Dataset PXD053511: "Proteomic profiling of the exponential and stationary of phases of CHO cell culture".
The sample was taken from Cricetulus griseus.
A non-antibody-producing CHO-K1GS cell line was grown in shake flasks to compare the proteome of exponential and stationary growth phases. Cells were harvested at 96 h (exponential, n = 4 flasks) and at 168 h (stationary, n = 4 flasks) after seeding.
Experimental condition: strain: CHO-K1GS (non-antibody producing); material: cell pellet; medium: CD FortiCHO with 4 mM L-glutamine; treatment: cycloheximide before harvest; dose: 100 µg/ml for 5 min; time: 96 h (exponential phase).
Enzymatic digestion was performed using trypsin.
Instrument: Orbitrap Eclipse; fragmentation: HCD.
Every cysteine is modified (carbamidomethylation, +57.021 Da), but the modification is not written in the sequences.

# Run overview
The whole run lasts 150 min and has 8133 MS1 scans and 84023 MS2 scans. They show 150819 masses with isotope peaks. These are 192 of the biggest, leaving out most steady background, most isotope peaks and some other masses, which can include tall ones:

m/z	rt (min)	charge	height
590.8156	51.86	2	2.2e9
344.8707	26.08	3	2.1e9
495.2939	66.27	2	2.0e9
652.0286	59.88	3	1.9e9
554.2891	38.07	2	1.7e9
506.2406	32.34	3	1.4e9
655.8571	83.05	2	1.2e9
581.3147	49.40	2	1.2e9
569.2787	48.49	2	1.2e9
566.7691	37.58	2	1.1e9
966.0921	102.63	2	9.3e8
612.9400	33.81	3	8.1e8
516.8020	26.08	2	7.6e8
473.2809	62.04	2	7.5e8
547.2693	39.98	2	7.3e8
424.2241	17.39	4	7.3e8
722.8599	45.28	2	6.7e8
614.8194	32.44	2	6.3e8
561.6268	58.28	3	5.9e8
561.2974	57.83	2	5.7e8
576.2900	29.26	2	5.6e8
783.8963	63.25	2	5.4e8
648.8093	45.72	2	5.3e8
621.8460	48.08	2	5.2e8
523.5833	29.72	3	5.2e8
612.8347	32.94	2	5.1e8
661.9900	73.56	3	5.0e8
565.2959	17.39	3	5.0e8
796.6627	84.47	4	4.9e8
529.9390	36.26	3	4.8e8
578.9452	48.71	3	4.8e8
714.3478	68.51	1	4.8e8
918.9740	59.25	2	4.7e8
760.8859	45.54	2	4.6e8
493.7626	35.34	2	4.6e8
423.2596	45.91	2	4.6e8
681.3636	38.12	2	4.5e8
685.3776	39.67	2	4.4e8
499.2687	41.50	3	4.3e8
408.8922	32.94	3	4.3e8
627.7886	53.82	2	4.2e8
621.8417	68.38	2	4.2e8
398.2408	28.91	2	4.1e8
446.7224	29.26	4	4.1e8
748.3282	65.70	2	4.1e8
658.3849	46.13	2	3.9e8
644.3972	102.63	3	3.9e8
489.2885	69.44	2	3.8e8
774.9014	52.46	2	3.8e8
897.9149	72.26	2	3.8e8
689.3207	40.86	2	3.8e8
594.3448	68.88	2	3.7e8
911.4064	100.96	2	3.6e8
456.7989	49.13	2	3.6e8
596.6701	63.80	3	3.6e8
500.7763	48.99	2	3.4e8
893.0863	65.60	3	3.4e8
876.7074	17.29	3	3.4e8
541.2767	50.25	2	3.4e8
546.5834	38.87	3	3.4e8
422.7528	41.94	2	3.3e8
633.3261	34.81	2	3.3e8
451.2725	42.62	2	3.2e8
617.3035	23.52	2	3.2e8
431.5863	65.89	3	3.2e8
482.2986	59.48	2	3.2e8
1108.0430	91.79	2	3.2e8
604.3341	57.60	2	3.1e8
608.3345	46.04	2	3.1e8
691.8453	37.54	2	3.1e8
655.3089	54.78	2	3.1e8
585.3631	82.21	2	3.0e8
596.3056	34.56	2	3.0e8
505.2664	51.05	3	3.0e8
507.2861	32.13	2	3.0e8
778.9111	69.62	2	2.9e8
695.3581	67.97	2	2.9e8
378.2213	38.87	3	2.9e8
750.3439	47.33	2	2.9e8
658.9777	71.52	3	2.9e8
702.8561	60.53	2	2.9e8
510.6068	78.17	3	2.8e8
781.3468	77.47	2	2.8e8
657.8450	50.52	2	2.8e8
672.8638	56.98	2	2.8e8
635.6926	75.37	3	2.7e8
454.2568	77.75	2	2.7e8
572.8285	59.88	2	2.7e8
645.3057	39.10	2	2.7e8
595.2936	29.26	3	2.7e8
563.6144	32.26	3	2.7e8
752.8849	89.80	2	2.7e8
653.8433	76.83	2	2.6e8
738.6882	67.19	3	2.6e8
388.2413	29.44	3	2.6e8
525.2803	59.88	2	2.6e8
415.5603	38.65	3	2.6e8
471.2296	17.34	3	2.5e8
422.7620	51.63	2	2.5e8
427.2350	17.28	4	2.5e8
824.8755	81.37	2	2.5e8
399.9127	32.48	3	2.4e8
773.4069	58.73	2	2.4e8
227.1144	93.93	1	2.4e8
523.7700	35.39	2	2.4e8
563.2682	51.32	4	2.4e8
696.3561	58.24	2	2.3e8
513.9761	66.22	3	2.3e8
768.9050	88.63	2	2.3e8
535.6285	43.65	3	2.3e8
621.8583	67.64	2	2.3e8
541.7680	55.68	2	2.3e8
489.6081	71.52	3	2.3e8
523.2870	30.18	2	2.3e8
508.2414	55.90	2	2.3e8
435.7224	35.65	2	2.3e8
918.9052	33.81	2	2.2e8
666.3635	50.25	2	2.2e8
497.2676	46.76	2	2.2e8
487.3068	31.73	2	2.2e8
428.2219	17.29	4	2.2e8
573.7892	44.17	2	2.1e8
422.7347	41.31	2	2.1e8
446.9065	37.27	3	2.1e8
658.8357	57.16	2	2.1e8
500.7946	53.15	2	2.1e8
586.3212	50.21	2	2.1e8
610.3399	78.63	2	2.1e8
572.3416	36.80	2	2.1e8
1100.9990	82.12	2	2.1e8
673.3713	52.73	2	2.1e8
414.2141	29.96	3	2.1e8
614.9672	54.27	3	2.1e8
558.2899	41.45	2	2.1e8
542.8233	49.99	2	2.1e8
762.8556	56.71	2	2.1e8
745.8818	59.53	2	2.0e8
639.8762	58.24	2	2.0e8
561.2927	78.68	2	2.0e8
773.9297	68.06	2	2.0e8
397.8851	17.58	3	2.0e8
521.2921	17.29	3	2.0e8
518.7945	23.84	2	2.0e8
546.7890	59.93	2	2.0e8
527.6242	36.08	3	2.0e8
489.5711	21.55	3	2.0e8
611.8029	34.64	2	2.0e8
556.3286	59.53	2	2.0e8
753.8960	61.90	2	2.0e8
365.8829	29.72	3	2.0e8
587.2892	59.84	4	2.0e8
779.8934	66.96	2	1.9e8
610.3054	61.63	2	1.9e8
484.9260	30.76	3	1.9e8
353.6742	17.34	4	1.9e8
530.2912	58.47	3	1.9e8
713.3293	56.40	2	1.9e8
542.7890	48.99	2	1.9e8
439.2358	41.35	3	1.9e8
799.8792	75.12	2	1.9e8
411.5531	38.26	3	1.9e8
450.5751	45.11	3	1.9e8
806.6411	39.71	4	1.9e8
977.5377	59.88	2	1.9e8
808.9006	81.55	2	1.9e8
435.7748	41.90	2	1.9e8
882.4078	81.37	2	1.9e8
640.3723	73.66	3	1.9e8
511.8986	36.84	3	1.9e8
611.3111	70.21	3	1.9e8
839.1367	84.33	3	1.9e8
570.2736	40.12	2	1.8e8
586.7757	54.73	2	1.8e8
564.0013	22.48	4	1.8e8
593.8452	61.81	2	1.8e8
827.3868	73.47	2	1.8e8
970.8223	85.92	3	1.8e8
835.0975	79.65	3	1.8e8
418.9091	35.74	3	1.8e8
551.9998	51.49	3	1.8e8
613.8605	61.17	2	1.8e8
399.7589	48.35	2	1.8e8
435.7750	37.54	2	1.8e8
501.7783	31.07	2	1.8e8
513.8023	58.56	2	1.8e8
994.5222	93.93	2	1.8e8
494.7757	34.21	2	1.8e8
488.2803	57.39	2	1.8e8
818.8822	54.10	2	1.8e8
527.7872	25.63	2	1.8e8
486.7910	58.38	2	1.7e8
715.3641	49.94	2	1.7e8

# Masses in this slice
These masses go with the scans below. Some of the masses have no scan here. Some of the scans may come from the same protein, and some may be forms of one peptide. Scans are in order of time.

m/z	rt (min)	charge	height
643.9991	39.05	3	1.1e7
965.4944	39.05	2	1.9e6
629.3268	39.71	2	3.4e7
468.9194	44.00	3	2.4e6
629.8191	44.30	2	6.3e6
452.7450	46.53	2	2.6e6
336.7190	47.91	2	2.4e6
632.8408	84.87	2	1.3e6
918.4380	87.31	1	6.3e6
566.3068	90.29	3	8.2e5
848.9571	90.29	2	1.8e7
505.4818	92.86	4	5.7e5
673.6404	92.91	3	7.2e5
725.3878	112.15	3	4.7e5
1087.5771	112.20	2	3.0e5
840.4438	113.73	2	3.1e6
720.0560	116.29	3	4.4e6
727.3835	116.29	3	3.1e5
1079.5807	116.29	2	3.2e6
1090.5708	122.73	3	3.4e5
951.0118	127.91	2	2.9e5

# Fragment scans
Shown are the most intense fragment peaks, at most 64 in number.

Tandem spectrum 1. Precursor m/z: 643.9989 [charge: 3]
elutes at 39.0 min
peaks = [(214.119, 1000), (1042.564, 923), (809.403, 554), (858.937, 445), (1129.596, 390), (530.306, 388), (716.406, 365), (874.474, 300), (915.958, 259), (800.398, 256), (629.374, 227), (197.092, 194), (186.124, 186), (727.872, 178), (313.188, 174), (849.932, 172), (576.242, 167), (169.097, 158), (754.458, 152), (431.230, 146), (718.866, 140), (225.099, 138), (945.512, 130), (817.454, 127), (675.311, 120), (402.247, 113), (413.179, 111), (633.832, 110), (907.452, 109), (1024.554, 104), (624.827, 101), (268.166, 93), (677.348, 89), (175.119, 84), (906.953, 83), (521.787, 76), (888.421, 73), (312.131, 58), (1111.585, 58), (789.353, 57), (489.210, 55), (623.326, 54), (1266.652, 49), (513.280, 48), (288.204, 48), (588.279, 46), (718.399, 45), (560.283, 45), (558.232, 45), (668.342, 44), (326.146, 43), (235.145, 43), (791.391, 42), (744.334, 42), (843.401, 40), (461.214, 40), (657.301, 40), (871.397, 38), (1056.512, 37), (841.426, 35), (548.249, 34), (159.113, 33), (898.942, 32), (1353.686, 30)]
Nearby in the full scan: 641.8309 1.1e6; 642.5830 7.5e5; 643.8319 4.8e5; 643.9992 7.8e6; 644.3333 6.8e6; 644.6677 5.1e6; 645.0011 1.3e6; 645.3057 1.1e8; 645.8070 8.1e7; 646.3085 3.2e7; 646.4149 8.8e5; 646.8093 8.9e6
Match: VNVYTSHSPAGTSVQNLR (prob. 99%)
From: Lipase (Lipa, G3HQY6)
Fragment annotation: y1 175.119; y2 288.204; y3 402.247; y4 530.306; y5 629.374; y6 716.406; y7 817.454; y8 874.474; y9 945.512; y10 1042.564; y10^2 521.787; y11 1129.596; y12 1266.652; y12^2 633.832; y13 1353.686; y13^2 677.348; y14^2 727.872; y15^2 809.403; y16^2 858.937; y17^2 915.958; b2 214.119; b3 313.188; b8 888.421; b10 1056.512; y4-17 513.280; y10-18 1024.554; y11-18 1111.585; y12-18^2 624.827; y13-18^2 668.342; y14-18^2 718.866; y15-18^2 800.398; y16-18^2 849.932; y17-18^2 906.953; y17-17^2 907.452; b2-17 197.092; b8-17 871.397; a2 186.124; PA internal 169.097; SH internal 225.099; SHS internal 312.131; TSH internal 326.146; TSHS internal 413.179; YTSH internal 489.210

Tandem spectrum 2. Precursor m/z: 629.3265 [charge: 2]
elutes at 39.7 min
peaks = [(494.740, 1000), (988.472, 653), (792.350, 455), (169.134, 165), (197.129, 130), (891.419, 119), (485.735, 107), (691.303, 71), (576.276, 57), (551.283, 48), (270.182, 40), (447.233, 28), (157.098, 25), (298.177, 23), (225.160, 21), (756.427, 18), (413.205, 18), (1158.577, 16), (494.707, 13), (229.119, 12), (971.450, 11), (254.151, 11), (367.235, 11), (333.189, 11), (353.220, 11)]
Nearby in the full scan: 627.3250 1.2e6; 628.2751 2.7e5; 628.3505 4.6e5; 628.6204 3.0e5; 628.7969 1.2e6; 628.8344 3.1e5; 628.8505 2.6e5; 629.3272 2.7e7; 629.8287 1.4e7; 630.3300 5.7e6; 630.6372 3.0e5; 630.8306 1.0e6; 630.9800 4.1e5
Match: VGIPVTDENGTR (prob. 99%)
From: Sideroflexin-1 (H671_3g8534, A0A061ICT4)
Fragment annotation: y3 333.189; y4 447.233; y5 576.276; y6 691.303; y7 792.350; y8 891.419; y9 988.472; y9^2 494.740; y10^2 551.283; y11 1158.577; b2 157.098; b3 270.182; b4 367.235; y9-17 971.450; y9-18^2 485.735; PV-28 internal 169.134; PV internal 197.129; PVT internal 298.177; PVTD internal 413.205

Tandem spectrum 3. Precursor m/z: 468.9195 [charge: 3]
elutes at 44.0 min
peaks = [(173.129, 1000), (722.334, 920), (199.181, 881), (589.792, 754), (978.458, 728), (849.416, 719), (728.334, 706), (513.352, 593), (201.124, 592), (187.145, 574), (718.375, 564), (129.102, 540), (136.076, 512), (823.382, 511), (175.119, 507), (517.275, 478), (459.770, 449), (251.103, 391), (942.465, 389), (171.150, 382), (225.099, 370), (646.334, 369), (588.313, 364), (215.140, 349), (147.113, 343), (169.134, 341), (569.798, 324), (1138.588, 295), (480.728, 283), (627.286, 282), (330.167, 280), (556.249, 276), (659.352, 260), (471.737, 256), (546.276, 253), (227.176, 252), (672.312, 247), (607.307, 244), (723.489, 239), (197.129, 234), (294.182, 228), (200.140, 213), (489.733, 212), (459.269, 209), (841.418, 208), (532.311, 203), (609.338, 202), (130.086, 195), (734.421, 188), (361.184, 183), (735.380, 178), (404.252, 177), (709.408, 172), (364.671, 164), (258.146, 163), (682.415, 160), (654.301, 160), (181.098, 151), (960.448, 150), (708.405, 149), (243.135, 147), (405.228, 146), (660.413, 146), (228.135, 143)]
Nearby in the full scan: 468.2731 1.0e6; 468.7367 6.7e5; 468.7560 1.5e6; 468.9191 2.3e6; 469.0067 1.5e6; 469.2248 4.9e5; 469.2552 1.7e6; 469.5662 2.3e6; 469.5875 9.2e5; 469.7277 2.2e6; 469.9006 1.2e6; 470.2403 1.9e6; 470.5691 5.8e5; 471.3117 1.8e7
Match: ILSLEMADQKEK (prob. 99%)
From: Small ribosomal subunit protein uS15m (Mrps15, A0A9J7GMX5)
Fragment annotation: y1 147.113; y3 404.252; y4 532.311; y6 718.375; y7 849.416; y8 978.458; y8^2 489.733; y9^2 546.276; y10^2 589.792; y11^2 646.334; b2 227.176; y1-18 129.102; y1-17 130.086; y2-18 258.146; y8-18 960.448; y8-18^2 480.728; a2 199.181; SLE internal 330.167

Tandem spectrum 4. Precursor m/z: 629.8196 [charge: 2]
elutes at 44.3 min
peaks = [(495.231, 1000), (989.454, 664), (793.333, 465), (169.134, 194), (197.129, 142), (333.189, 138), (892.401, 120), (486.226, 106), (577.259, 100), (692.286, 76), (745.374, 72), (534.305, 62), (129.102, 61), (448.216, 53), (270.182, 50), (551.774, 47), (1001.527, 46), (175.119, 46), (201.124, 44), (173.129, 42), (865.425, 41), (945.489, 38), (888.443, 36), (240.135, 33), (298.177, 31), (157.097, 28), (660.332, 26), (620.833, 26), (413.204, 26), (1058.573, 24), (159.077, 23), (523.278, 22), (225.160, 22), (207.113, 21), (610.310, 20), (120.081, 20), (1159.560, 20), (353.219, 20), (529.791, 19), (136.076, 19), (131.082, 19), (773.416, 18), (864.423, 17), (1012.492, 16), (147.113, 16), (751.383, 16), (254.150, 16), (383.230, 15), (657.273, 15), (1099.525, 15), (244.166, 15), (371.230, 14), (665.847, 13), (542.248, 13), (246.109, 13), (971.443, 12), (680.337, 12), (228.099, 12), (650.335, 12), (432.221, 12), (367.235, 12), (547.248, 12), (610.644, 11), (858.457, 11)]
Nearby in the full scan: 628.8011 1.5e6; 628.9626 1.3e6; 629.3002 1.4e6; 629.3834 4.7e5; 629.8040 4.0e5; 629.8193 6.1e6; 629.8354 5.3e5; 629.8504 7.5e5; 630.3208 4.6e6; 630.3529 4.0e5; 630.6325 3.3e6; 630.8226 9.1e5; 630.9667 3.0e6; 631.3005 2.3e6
Compared with scan 2, this peptide measures about 0.99 Da heavier. Shared peaks include that scan's b2, b3, b4 and y3. Moved by the same mass: that scan's y4 to 448.216, y5 to 577.259, y6 to 692.286, y7 to 793.333, y8 to 892.401.
Match: VGIPVTDEN[Deamidated]GTR (prob. 99%)
From: Sideroflexin-1 (H671_3g8534, A0A061ICT4)
Fragment annotation: y1 175.119; y3 333.189; y4 448.216; y5 577.259; y6 692.286; y7 793.333; y8 892.401; y9 989.454; y9^2 495.231; y10^2 551.774; y11 1159.560; b2 157.097; b3 270.182; b4 367.235; y9-18 971.443; y9-18^2 486.226; a2 129.102; GT-28 internal 131.082; GT internal 159.077; PV-28 internal 169.134; VT-28 internal 173.129; PV internal 197.129; VT internal 201.124; PVT internal 298.177; PVTD internal 413.204; PVTDE internal 542.248; PVTDEN[Deamidated] internal 657.273

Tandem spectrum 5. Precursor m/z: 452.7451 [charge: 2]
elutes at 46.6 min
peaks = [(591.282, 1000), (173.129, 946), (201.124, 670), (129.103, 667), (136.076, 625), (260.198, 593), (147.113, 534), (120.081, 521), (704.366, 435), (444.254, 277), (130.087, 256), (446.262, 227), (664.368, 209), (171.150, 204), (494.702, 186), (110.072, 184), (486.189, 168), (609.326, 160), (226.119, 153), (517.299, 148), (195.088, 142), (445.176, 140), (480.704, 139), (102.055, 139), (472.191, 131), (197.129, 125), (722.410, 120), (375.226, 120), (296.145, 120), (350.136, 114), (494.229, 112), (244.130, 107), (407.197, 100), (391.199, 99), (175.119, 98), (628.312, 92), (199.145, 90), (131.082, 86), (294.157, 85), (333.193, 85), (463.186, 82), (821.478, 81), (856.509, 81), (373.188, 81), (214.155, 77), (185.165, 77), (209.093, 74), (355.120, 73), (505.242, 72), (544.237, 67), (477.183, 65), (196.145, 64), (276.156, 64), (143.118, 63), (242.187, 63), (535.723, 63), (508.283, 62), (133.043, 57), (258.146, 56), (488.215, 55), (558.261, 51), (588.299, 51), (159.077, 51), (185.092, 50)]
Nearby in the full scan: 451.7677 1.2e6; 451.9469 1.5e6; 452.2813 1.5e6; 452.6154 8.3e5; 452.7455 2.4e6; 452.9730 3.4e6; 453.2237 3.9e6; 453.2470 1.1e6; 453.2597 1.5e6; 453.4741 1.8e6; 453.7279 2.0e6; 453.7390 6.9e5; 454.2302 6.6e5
Match: SIIPSMEK (prob. 99%)
From: Small ribosomal subunit protein uS15m (Mrps15, A0A9J7GMX5)
Fragment annotation: y1 147.113; y2 276.156; y3 407.197; y4 494.229; y5 591.282; y5^2 296.145; y6 704.366; b2 201.124; y1-18 129.103; y1-17 130.087; y2-18 258.146; a2 173.129; PSME internal 445.176; imm(E) 102.055
Another precursor seems to contribute: DKFNECGHVLYADIK/4 at m/z 452.97, with b2 244.130; y2 260.198; y3 375.226; b3 391.199; y4 446.262; b4 505.242; y5 609.326; y6 722.410; y7 821.478

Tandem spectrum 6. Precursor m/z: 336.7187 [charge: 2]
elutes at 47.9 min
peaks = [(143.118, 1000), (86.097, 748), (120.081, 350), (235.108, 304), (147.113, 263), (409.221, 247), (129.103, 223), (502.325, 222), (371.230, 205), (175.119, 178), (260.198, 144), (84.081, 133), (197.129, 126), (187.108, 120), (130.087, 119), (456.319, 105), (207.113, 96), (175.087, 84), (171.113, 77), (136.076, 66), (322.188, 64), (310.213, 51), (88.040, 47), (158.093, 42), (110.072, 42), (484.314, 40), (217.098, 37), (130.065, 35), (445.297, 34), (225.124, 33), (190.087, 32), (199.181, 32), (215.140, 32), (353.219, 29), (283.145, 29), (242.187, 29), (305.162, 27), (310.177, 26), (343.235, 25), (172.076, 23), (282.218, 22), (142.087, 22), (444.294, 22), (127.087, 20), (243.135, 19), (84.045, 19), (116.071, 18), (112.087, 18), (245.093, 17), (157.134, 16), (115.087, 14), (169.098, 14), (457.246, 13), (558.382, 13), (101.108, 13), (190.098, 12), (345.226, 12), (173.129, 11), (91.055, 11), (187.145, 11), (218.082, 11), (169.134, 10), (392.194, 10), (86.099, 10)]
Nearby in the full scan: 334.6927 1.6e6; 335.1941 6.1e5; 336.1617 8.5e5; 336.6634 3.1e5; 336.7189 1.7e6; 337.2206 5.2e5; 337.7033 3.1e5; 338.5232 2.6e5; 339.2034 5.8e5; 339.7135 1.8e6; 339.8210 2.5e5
Match: no reliable match

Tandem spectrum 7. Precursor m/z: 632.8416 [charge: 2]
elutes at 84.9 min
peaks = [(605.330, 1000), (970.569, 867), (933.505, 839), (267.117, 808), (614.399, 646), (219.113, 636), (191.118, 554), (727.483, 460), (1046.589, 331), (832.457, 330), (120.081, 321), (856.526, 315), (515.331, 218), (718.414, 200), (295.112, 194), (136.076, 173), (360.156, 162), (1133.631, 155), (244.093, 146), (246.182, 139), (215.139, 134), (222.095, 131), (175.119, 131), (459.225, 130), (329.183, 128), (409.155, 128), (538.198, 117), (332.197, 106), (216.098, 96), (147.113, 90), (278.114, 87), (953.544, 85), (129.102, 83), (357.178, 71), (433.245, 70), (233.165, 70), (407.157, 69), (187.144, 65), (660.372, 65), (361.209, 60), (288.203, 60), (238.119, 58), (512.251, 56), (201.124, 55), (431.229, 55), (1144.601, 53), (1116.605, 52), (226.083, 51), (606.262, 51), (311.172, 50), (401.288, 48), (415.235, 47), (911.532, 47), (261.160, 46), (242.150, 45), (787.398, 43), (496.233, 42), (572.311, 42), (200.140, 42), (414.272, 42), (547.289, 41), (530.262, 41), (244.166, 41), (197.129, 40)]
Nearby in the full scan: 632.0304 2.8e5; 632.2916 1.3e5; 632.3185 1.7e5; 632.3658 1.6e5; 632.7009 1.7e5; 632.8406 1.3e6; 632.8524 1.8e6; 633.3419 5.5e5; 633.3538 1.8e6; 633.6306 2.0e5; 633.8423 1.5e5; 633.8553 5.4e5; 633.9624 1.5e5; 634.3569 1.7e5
Match: MYNEIVNLLR (prob. 99%)
From: Lipase (Lipa, G3HQY6)
Fragment annotation: y1 175.119; y2 288.203; y3 401.288; y4 515.331; y5 614.399; y6 727.483; y7 856.526; y8 970.569; y9 1133.631; b2 295.112; b3 409.155; b4 538.198; y8-17 953.544; y9-17 1116.605; a2 267.117; NEI internal 357.178; YNE internal 407.157; imm(Y) 136.076

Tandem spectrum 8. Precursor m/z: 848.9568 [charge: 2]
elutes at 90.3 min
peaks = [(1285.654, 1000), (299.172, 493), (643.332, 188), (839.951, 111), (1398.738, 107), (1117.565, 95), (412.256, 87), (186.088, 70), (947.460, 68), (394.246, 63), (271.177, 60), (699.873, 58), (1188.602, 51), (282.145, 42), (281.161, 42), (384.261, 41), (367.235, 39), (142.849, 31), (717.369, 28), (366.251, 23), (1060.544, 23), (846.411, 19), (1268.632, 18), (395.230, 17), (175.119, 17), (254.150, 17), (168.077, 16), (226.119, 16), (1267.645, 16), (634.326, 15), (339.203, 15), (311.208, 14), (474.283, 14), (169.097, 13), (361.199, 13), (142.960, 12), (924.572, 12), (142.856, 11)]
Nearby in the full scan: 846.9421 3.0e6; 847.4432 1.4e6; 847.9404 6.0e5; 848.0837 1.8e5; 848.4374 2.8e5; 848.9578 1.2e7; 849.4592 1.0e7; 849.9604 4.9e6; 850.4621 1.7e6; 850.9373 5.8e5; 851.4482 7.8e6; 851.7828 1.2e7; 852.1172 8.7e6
Match: QGIIPAGLTENELWR (prob. 99%)
From: Sideroflexin-1 (H671_3g8534, A0A061ICT4)
Fragment annotation: y1 175.119; y2 361.199; y3 474.283; y5 717.369; y6 846.411; y7 947.460; y8 1060.544; y9 1117.565; y10 1188.602; y11 1285.654; y11^2 643.332; y12 1398.738; y12^2 699.873; b2 186.088; b3 299.172; b4 412.256; y11-18 1267.645; y11-17 1268.632; y11-18^2 634.326; b2-18 168.077; b3-18 281.161; b3-17 282.145; b4-18 394.246; b4-17 395.230; a3 271.177; a4 384.261; parent-18^2 839.951; PA internal 169.097; PAG internal 226.119; IPAG internal 339.203

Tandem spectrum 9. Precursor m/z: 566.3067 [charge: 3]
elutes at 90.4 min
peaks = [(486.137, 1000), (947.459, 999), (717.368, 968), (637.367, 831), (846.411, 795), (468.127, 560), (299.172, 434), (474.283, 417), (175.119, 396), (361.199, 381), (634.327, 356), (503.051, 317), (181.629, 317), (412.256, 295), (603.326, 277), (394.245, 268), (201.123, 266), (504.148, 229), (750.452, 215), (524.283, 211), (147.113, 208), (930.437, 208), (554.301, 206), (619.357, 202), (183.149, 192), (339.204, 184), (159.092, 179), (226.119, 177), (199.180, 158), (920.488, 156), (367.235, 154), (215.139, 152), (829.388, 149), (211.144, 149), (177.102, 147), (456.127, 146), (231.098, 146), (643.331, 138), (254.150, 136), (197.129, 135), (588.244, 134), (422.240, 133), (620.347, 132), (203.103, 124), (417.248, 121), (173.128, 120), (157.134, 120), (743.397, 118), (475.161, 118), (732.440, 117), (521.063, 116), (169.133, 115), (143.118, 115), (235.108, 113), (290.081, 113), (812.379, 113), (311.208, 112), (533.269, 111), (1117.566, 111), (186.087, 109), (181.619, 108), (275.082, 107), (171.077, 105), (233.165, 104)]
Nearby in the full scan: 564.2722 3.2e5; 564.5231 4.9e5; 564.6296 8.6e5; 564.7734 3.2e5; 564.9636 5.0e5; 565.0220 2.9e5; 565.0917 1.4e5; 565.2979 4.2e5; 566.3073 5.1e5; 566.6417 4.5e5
The same neutral mass as scan 8, in a different charge state and at about the same time. Recurring here: scan 8's y1, y2, y3, y5, y6, y7, y9 and y11^2.
Match: QGIIPAGLTENELWR (prob. 99%)
From: Sideroflexin-1 (H671_3g8534, A0A061ICT4)
Fragment annotation: y1 175.119; y2 361.199; y3 474.283; y4 603.326; y5 717.368; y6 846.411; y7 947.459; y9 1117.566; y11^2 643.331; b2 186.087; b3 299.172; b4 412.256; b7 637.367; b8 750.452; y6-17 829.388; y7-17 930.437; y11-18^2 634.327; b4-18 394.245; b7-18 619.357; b7-17 620.347; b8-18 732.440; IP-28 internal 183.149; LT-18 internal 197.129; TE-28 internal 203.103; IP internal 211.144; LT internal 215.139; PAG internal 226.119; TE internal 231.098; IPAG internal 339.204; imm(W) 159.092

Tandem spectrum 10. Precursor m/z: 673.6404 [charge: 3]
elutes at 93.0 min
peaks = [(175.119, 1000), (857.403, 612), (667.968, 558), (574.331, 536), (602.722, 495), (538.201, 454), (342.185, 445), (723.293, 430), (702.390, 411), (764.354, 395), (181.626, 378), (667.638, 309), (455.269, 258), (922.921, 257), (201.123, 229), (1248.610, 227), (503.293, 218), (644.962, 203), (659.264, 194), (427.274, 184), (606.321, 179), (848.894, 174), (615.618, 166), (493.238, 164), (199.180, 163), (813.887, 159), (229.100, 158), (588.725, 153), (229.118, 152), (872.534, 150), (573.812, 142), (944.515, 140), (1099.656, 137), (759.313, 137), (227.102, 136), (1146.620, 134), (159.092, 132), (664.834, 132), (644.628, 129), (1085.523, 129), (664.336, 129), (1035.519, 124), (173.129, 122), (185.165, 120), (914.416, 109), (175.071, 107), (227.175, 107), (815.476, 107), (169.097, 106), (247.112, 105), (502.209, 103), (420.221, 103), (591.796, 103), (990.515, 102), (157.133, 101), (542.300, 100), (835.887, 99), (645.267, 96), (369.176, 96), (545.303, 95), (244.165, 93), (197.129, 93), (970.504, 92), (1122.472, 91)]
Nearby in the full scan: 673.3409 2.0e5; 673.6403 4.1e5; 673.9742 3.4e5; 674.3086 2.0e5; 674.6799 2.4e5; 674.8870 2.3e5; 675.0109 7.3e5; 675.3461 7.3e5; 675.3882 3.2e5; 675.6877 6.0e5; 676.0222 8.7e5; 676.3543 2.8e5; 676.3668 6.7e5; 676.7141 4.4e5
Match: SSMSVTSLEDELQASIQR + a calcium ion in place of two protons (+37.947 Da) (site open) (prob. 90%)
From: Sideroflexin-1 (H671_3g8534, A0A061ICT4)
Fragment annotation: y1 175.119; y4 503.293; y5 574.331; y6 702.390; y7 815.476; y8 944.515; y13^2 764.354; y14^2 813.887; y15^2 857.403; y16^2 922.921; y16^3 615.618; y17^3 644.628; b2 175.071; y15-17^2 848.894; y16-17^2 914.416; parent-18^3 667.638; parent-17^3 667.968; y17^3 iso1 644.962

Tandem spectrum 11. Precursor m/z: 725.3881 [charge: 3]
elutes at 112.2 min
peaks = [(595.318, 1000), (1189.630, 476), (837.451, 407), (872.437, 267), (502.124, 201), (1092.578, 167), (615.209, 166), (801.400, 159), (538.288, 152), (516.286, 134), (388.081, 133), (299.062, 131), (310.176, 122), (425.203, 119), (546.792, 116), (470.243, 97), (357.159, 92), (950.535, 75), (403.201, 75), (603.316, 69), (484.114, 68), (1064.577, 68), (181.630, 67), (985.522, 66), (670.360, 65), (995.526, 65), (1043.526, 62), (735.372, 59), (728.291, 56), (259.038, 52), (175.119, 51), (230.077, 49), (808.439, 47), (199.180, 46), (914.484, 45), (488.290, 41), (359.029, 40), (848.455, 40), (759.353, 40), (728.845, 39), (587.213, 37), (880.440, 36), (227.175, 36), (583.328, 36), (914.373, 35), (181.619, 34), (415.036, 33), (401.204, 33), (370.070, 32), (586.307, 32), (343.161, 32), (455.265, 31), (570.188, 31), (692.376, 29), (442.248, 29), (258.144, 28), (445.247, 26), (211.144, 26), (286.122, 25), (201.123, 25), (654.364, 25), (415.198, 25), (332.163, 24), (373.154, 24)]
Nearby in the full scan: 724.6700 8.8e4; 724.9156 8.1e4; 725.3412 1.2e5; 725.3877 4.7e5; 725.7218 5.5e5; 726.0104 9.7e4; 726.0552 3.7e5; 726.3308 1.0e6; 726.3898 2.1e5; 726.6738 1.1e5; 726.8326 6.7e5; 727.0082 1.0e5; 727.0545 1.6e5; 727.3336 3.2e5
Match: ILM[Oxidation]AAPGMAIPPFIMNTLEK (prob. 99%)
From: Sideroflexin-1 (H671_3g8534, A0A061ICT4)
Fragment annotation: y6 735.372; y7 848.455; y8 995.526; y9 1092.578; y9^2 546.792; y10 1189.630; y10^2 595.318; b2 227.175; b4 445.247; b5 516.286; b7 670.360; b8 801.400; b9 872.437; b10 985.522; y2-18 258.144; y10-18^2 586.307; b9-64 808.439; a2 199.180; a5 488.290; IP internal 211.144; PGM internal 286.122; LM[Oxidation]A internal 332.163; APGM internal 357.159; LM[Oxidation]AA internal 403.201; IPPF internal 455.265; PGMAI internal 470.243

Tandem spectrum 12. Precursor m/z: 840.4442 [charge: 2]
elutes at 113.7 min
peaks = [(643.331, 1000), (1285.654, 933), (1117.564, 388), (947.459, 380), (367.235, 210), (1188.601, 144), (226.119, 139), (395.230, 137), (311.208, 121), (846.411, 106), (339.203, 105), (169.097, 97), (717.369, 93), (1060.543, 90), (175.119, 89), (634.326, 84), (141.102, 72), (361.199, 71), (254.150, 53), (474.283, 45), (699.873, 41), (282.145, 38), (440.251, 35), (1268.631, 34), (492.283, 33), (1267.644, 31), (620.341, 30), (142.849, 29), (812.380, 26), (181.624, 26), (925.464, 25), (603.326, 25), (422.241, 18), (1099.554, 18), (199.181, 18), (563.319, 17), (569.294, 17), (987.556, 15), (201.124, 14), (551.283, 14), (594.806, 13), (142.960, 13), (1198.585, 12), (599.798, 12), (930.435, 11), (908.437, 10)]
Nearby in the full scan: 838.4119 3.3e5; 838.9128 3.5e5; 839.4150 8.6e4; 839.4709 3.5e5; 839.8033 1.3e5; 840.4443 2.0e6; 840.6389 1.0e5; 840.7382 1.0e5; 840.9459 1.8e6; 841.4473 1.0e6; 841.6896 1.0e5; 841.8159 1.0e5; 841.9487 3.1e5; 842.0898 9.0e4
Relative to scan 9, this peptide measures about 17.02 Da lighter. Shared peaks include that scan's y2, y3, y4, y5, y6, y7, y9 and y11^2. Moved by the same mass: that scan's b3 to 282.145, b4 to 395.230, b7 to 620.341.
Match: [Gln->pyro-Glu]-QGIIPAGLTENELWR (prob. 99%)
From: Sideroflexin-1 (H671_3g8534, A0A061ICT4)
Fragment annotation: y1 175.119; y2 361.199; y3 474.283; y4 603.326; y5 717.369; y6 846.411; y7 947.459; y8 1060.543; y9 1117.564; y10 1188.601; y10^2 594.806; y11 1285.654; y11^2 643.331; y12^2 699.873; b3 282.145; b4 395.230; b5 492.283; b6 563.319; b7 620.341; y7-17 930.435; y9-18 1099.554; y11-18 1267.644; y11-17 1268.631; y11-18^2 634.326; a3 254.150; a4 367.235; PA-28 internal 141.102; PA internal 169.097; PAG internal 226.119; IPAG internal 339.203; PAGLT internal 440.251; PAGLTE internal 569.294

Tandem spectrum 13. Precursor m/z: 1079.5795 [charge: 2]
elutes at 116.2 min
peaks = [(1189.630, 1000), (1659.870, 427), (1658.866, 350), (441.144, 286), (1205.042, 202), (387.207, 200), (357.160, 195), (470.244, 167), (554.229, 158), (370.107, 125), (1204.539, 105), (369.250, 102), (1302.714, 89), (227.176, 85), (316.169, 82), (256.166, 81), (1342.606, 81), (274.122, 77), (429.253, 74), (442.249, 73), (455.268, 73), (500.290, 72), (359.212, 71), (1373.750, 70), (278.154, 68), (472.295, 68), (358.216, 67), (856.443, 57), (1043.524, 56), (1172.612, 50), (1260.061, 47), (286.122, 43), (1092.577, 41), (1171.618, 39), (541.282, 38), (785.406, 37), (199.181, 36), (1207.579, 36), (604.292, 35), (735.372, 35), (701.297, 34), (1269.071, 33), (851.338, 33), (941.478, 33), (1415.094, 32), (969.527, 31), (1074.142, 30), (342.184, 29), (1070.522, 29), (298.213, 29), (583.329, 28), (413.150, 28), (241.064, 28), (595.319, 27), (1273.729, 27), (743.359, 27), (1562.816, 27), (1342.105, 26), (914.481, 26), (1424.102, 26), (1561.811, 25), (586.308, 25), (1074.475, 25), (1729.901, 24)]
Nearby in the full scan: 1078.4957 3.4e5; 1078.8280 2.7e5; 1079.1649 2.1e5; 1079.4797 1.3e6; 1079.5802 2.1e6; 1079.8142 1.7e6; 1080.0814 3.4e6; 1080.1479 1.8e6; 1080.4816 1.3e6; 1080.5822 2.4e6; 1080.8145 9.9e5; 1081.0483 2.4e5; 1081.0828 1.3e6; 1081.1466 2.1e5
Relative to scan 11, the neutral mass is about 16.00 Da lighter. Shared peaks include that scan's b2, y6, y9, y10 and y10^2. Shifted by that mass: scan 11's b4 to 429.253, b5 to 500.290, b8 to 785.406, b9 to 856.443, b10 to 969.527.
Match: ILMAAPGMAIPPFIMNTLEK (prob. 99%)
From: Sideroflexin-1 (H671_3g8534, A0A061ICT4)
Fragment annotation: y6 735.372; y9 1092.577; y10 1189.630; y10^2 595.319; y11 1302.714; y12 1373.750; y14 1561.811; y15 1658.866; y16 1729.901; b2 227.176; b3 358.216; b4 429.253; b5 500.290; b8 785.406; b9 856.443; b10 969.527; y10-18 1171.618; y10-17 1172.612; a2 199.181; a5 472.295; MAA internal 274.122; PGM internal 286.122; LMA internal 316.169; PPF internal 342.184; APGM internal 357.160; LMAA internal 387.207; IPPF internal 455.268; PGMAI internal 470.244; PPFIM internal 586.308; y14 iso1 1562.816; y15 iso1 1659.870

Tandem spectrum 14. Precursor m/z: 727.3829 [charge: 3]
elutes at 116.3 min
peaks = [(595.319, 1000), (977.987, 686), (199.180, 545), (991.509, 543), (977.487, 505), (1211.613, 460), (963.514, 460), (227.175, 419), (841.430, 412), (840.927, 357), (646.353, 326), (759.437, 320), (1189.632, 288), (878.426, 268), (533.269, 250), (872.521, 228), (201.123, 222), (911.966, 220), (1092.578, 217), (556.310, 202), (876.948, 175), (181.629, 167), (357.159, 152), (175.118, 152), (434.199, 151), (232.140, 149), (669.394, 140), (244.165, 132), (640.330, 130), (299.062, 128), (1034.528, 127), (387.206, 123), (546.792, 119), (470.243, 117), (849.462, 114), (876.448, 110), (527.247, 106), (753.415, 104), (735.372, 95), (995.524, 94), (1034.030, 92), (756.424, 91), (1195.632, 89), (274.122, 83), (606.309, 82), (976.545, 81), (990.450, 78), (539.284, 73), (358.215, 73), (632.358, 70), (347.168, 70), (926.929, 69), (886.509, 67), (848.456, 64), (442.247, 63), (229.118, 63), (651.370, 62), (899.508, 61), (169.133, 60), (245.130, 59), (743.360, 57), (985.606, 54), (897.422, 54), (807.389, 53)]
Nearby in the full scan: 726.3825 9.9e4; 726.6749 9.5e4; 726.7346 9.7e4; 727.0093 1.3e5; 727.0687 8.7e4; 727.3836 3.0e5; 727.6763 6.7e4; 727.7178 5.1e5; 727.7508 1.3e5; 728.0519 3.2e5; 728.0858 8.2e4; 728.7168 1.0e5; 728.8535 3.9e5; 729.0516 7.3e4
Match: unidentified

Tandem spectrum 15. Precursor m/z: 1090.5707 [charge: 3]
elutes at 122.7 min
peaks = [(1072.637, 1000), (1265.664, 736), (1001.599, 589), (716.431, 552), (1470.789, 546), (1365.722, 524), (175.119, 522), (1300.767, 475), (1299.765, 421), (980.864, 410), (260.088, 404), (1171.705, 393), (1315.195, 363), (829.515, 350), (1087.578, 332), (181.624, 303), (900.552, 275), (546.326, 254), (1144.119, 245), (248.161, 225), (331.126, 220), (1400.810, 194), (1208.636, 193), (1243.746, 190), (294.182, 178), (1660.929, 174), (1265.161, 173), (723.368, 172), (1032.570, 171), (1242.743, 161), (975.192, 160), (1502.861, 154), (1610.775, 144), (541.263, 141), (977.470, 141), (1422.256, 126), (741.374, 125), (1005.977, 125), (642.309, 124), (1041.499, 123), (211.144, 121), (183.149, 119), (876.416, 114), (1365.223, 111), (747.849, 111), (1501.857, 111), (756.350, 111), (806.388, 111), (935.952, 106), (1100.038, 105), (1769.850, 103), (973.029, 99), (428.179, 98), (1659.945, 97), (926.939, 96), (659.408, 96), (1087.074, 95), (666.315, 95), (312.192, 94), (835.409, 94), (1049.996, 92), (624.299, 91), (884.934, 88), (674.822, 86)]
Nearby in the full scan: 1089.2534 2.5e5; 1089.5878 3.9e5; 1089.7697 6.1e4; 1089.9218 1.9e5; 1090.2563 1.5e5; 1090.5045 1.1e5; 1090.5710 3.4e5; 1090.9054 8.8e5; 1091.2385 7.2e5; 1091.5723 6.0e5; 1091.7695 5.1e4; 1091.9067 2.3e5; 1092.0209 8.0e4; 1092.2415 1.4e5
Match: SGDAPLTVNELGTAYVSATTGAVATALGLNALTK + a sodium ion in place of a proton (+21.982 Da) (site open) (prob. 90%)
From: Sideroflexin-1 (H671_3g8534, A0A061ICT4)
Fragment annotation: y2 248.161; y5 546.326; y6 659.408; y7 716.431; y8 829.515; y9 900.552; y10 1001.599; y11 1072.637; y12 1171.705; y13 1242.743; y14 1299.765; y15 1400.810; y16 1501.857; y26^2 1265.161; y28^2 1365.223; b3 260.088; b4 331.126; b5 428.179; b6 541.263; b7 642.309; b8 741.374; b16 1610.775; b7-18 624.299; b8-18 723.368; PL-28 internal 183.149; PL internal 211.144; PLT-18 internal 294.182; PLT internal 312.192; y13 iso1 1243.746; y14 iso1 1300.767; y16 iso1 1502.861

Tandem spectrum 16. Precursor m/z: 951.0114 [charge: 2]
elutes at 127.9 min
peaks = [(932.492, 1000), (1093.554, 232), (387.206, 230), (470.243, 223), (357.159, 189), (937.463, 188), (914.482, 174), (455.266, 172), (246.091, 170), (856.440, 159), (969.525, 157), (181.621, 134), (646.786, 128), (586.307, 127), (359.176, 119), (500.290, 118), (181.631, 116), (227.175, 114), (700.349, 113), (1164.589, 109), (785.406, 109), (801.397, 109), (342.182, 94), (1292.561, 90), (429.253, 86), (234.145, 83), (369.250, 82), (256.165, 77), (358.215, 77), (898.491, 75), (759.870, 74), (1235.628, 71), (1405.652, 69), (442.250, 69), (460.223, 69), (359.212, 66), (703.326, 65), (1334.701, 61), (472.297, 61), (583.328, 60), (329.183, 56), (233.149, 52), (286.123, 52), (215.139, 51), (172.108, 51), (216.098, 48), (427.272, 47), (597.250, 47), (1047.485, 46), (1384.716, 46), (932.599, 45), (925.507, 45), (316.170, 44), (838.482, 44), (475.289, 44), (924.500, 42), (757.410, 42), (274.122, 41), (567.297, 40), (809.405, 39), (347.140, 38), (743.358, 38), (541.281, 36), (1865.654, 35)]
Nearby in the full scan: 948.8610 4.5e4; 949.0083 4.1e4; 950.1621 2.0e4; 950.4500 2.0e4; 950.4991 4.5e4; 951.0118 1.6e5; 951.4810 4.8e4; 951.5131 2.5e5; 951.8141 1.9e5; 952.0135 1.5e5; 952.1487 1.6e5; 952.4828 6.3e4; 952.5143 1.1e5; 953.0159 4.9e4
Compared with scan 13, this peptide measures about 257.14 Da lighter. Shared peaks include that scan's b2, b3, b4, b5, b8, b9 and b10. Moved by the same mass: that scan's y10 to 932.492 (y8 here).
Match: ILMAAPGMAIPPFIMNTL (prob. 90%)
From: Sideroflexin-1 (H671_3g8534, A0A061ICT4)
Fragment annotation: y2 233.149; y8 932.492; b2 227.175; b3 358.215; b4 429.253; b5 500.290; b8 785.406; b9 856.440; b10 969.525; y2-18 215.139; y3-18 329.183; y4-18 460.223; y8-18 914.482; a5 472.297; a8 757.410; MAA internal 274.122; PGM internal 286.123; LMA internal 316.170; PPF internal 342.182; MNT internal 347.140; APGM internal 357.159; IMN internal 359.176; LMAA internal 387.206; IPPF internal 455.266; PGMAI internal 470.243; PGMAIP internal 567.297; PPFIM internal 586.307; PPFIMN internal 700.349

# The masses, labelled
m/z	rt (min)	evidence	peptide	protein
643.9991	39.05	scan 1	VNVYTSHSPAGTSVQNLR	Lipa
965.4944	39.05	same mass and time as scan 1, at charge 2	VNVYTSHSPAGTSVQNLR	Lipa
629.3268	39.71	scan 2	VGIPVTDENGTR	Sideroflexin-1 (A0A061ICT4)
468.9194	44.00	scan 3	ILSLEMADQKEK	Mrps15
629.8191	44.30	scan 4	VGIPVTDEN[Deamidated]GTR	Sideroflexin-1 (A0A061ICT4)
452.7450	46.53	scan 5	SIIPSMEK	Mrps15
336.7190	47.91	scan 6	no label	-
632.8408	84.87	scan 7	MYNEIVNLLR	Lipa
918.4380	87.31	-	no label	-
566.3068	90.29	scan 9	QGIIPAGLTENELWR	Sideroflexin-1 (A0A061ICT4)
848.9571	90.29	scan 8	QGIIPAGLTENELWR	Sideroflexin-1 (A0A061ICT4)
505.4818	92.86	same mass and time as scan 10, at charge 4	SSMSVTSLEDELQASIQR with a calcium ion in place of two protons (+37.947 Da) (unlocalised)	Sideroflexin-1 (A0A061ICT4)
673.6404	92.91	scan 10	SSMSVTSLEDELQASIQR + a calcium ion in place of two protons (+37.947 Da) (site open)	Sideroflexin-1 (A0A061ICT4)
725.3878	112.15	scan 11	ILM[Oxidation]AAPGMAIPPFIMNTLEK	Sideroflexin-1 (A0A061ICT4)
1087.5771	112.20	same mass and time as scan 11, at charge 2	ILM[Oxidation]AAPGMAIPPFIMNTLEK	Sideroflexin-1 (A0A061ICT4)
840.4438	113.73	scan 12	[Gln->pyro-Glu]-QGIIPAGLTENELWR	Sideroflexin-1 (A0A061ICT4)
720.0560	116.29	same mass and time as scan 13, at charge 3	ILMAAPGMAIPPFIMNTLEK	Sideroflexin-1 (A0A061ICT4)
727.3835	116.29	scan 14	no label	-
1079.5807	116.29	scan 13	ILMAAPGMAIPPFIMNTLEK	Sideroflexin-1 (A0A061ICT4)
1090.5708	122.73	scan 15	SGDAPLTVNELGTAYVSATTGAVATALGLNALTK with a sodium ion in place of a proton (+21.982 Da); the site is not settled	Sideroflexin-1 (A0A061ICT4)
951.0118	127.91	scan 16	ILMAAPGMAIPPFIMNTL	Sideroflexin-1 (A0A061ICT4)

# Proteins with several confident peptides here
- Scans 1 and 7: 2 peptides of Lipase (Lipa, G3HQY6). These scans cover residues 275-292 and 385-394 of its 397 residues.
- Scans 2, 4, 8, 9, 10, 11, 12, 13, 15 and 16: 6 peptides of Sideroflexin-1 (H671_3g8534, A0A061ICT4). These scans cover residues 293-307, 374-407, 440-451, 471-490 and 528-545 of its 559 residues.
- Scans 3 and 5: 2 peptides of Small ribosomal subunit protein uS15m (Mrps15, A0A9J7GMX5). These scans cover residues 102-109 and 117-128 of its 282 residues.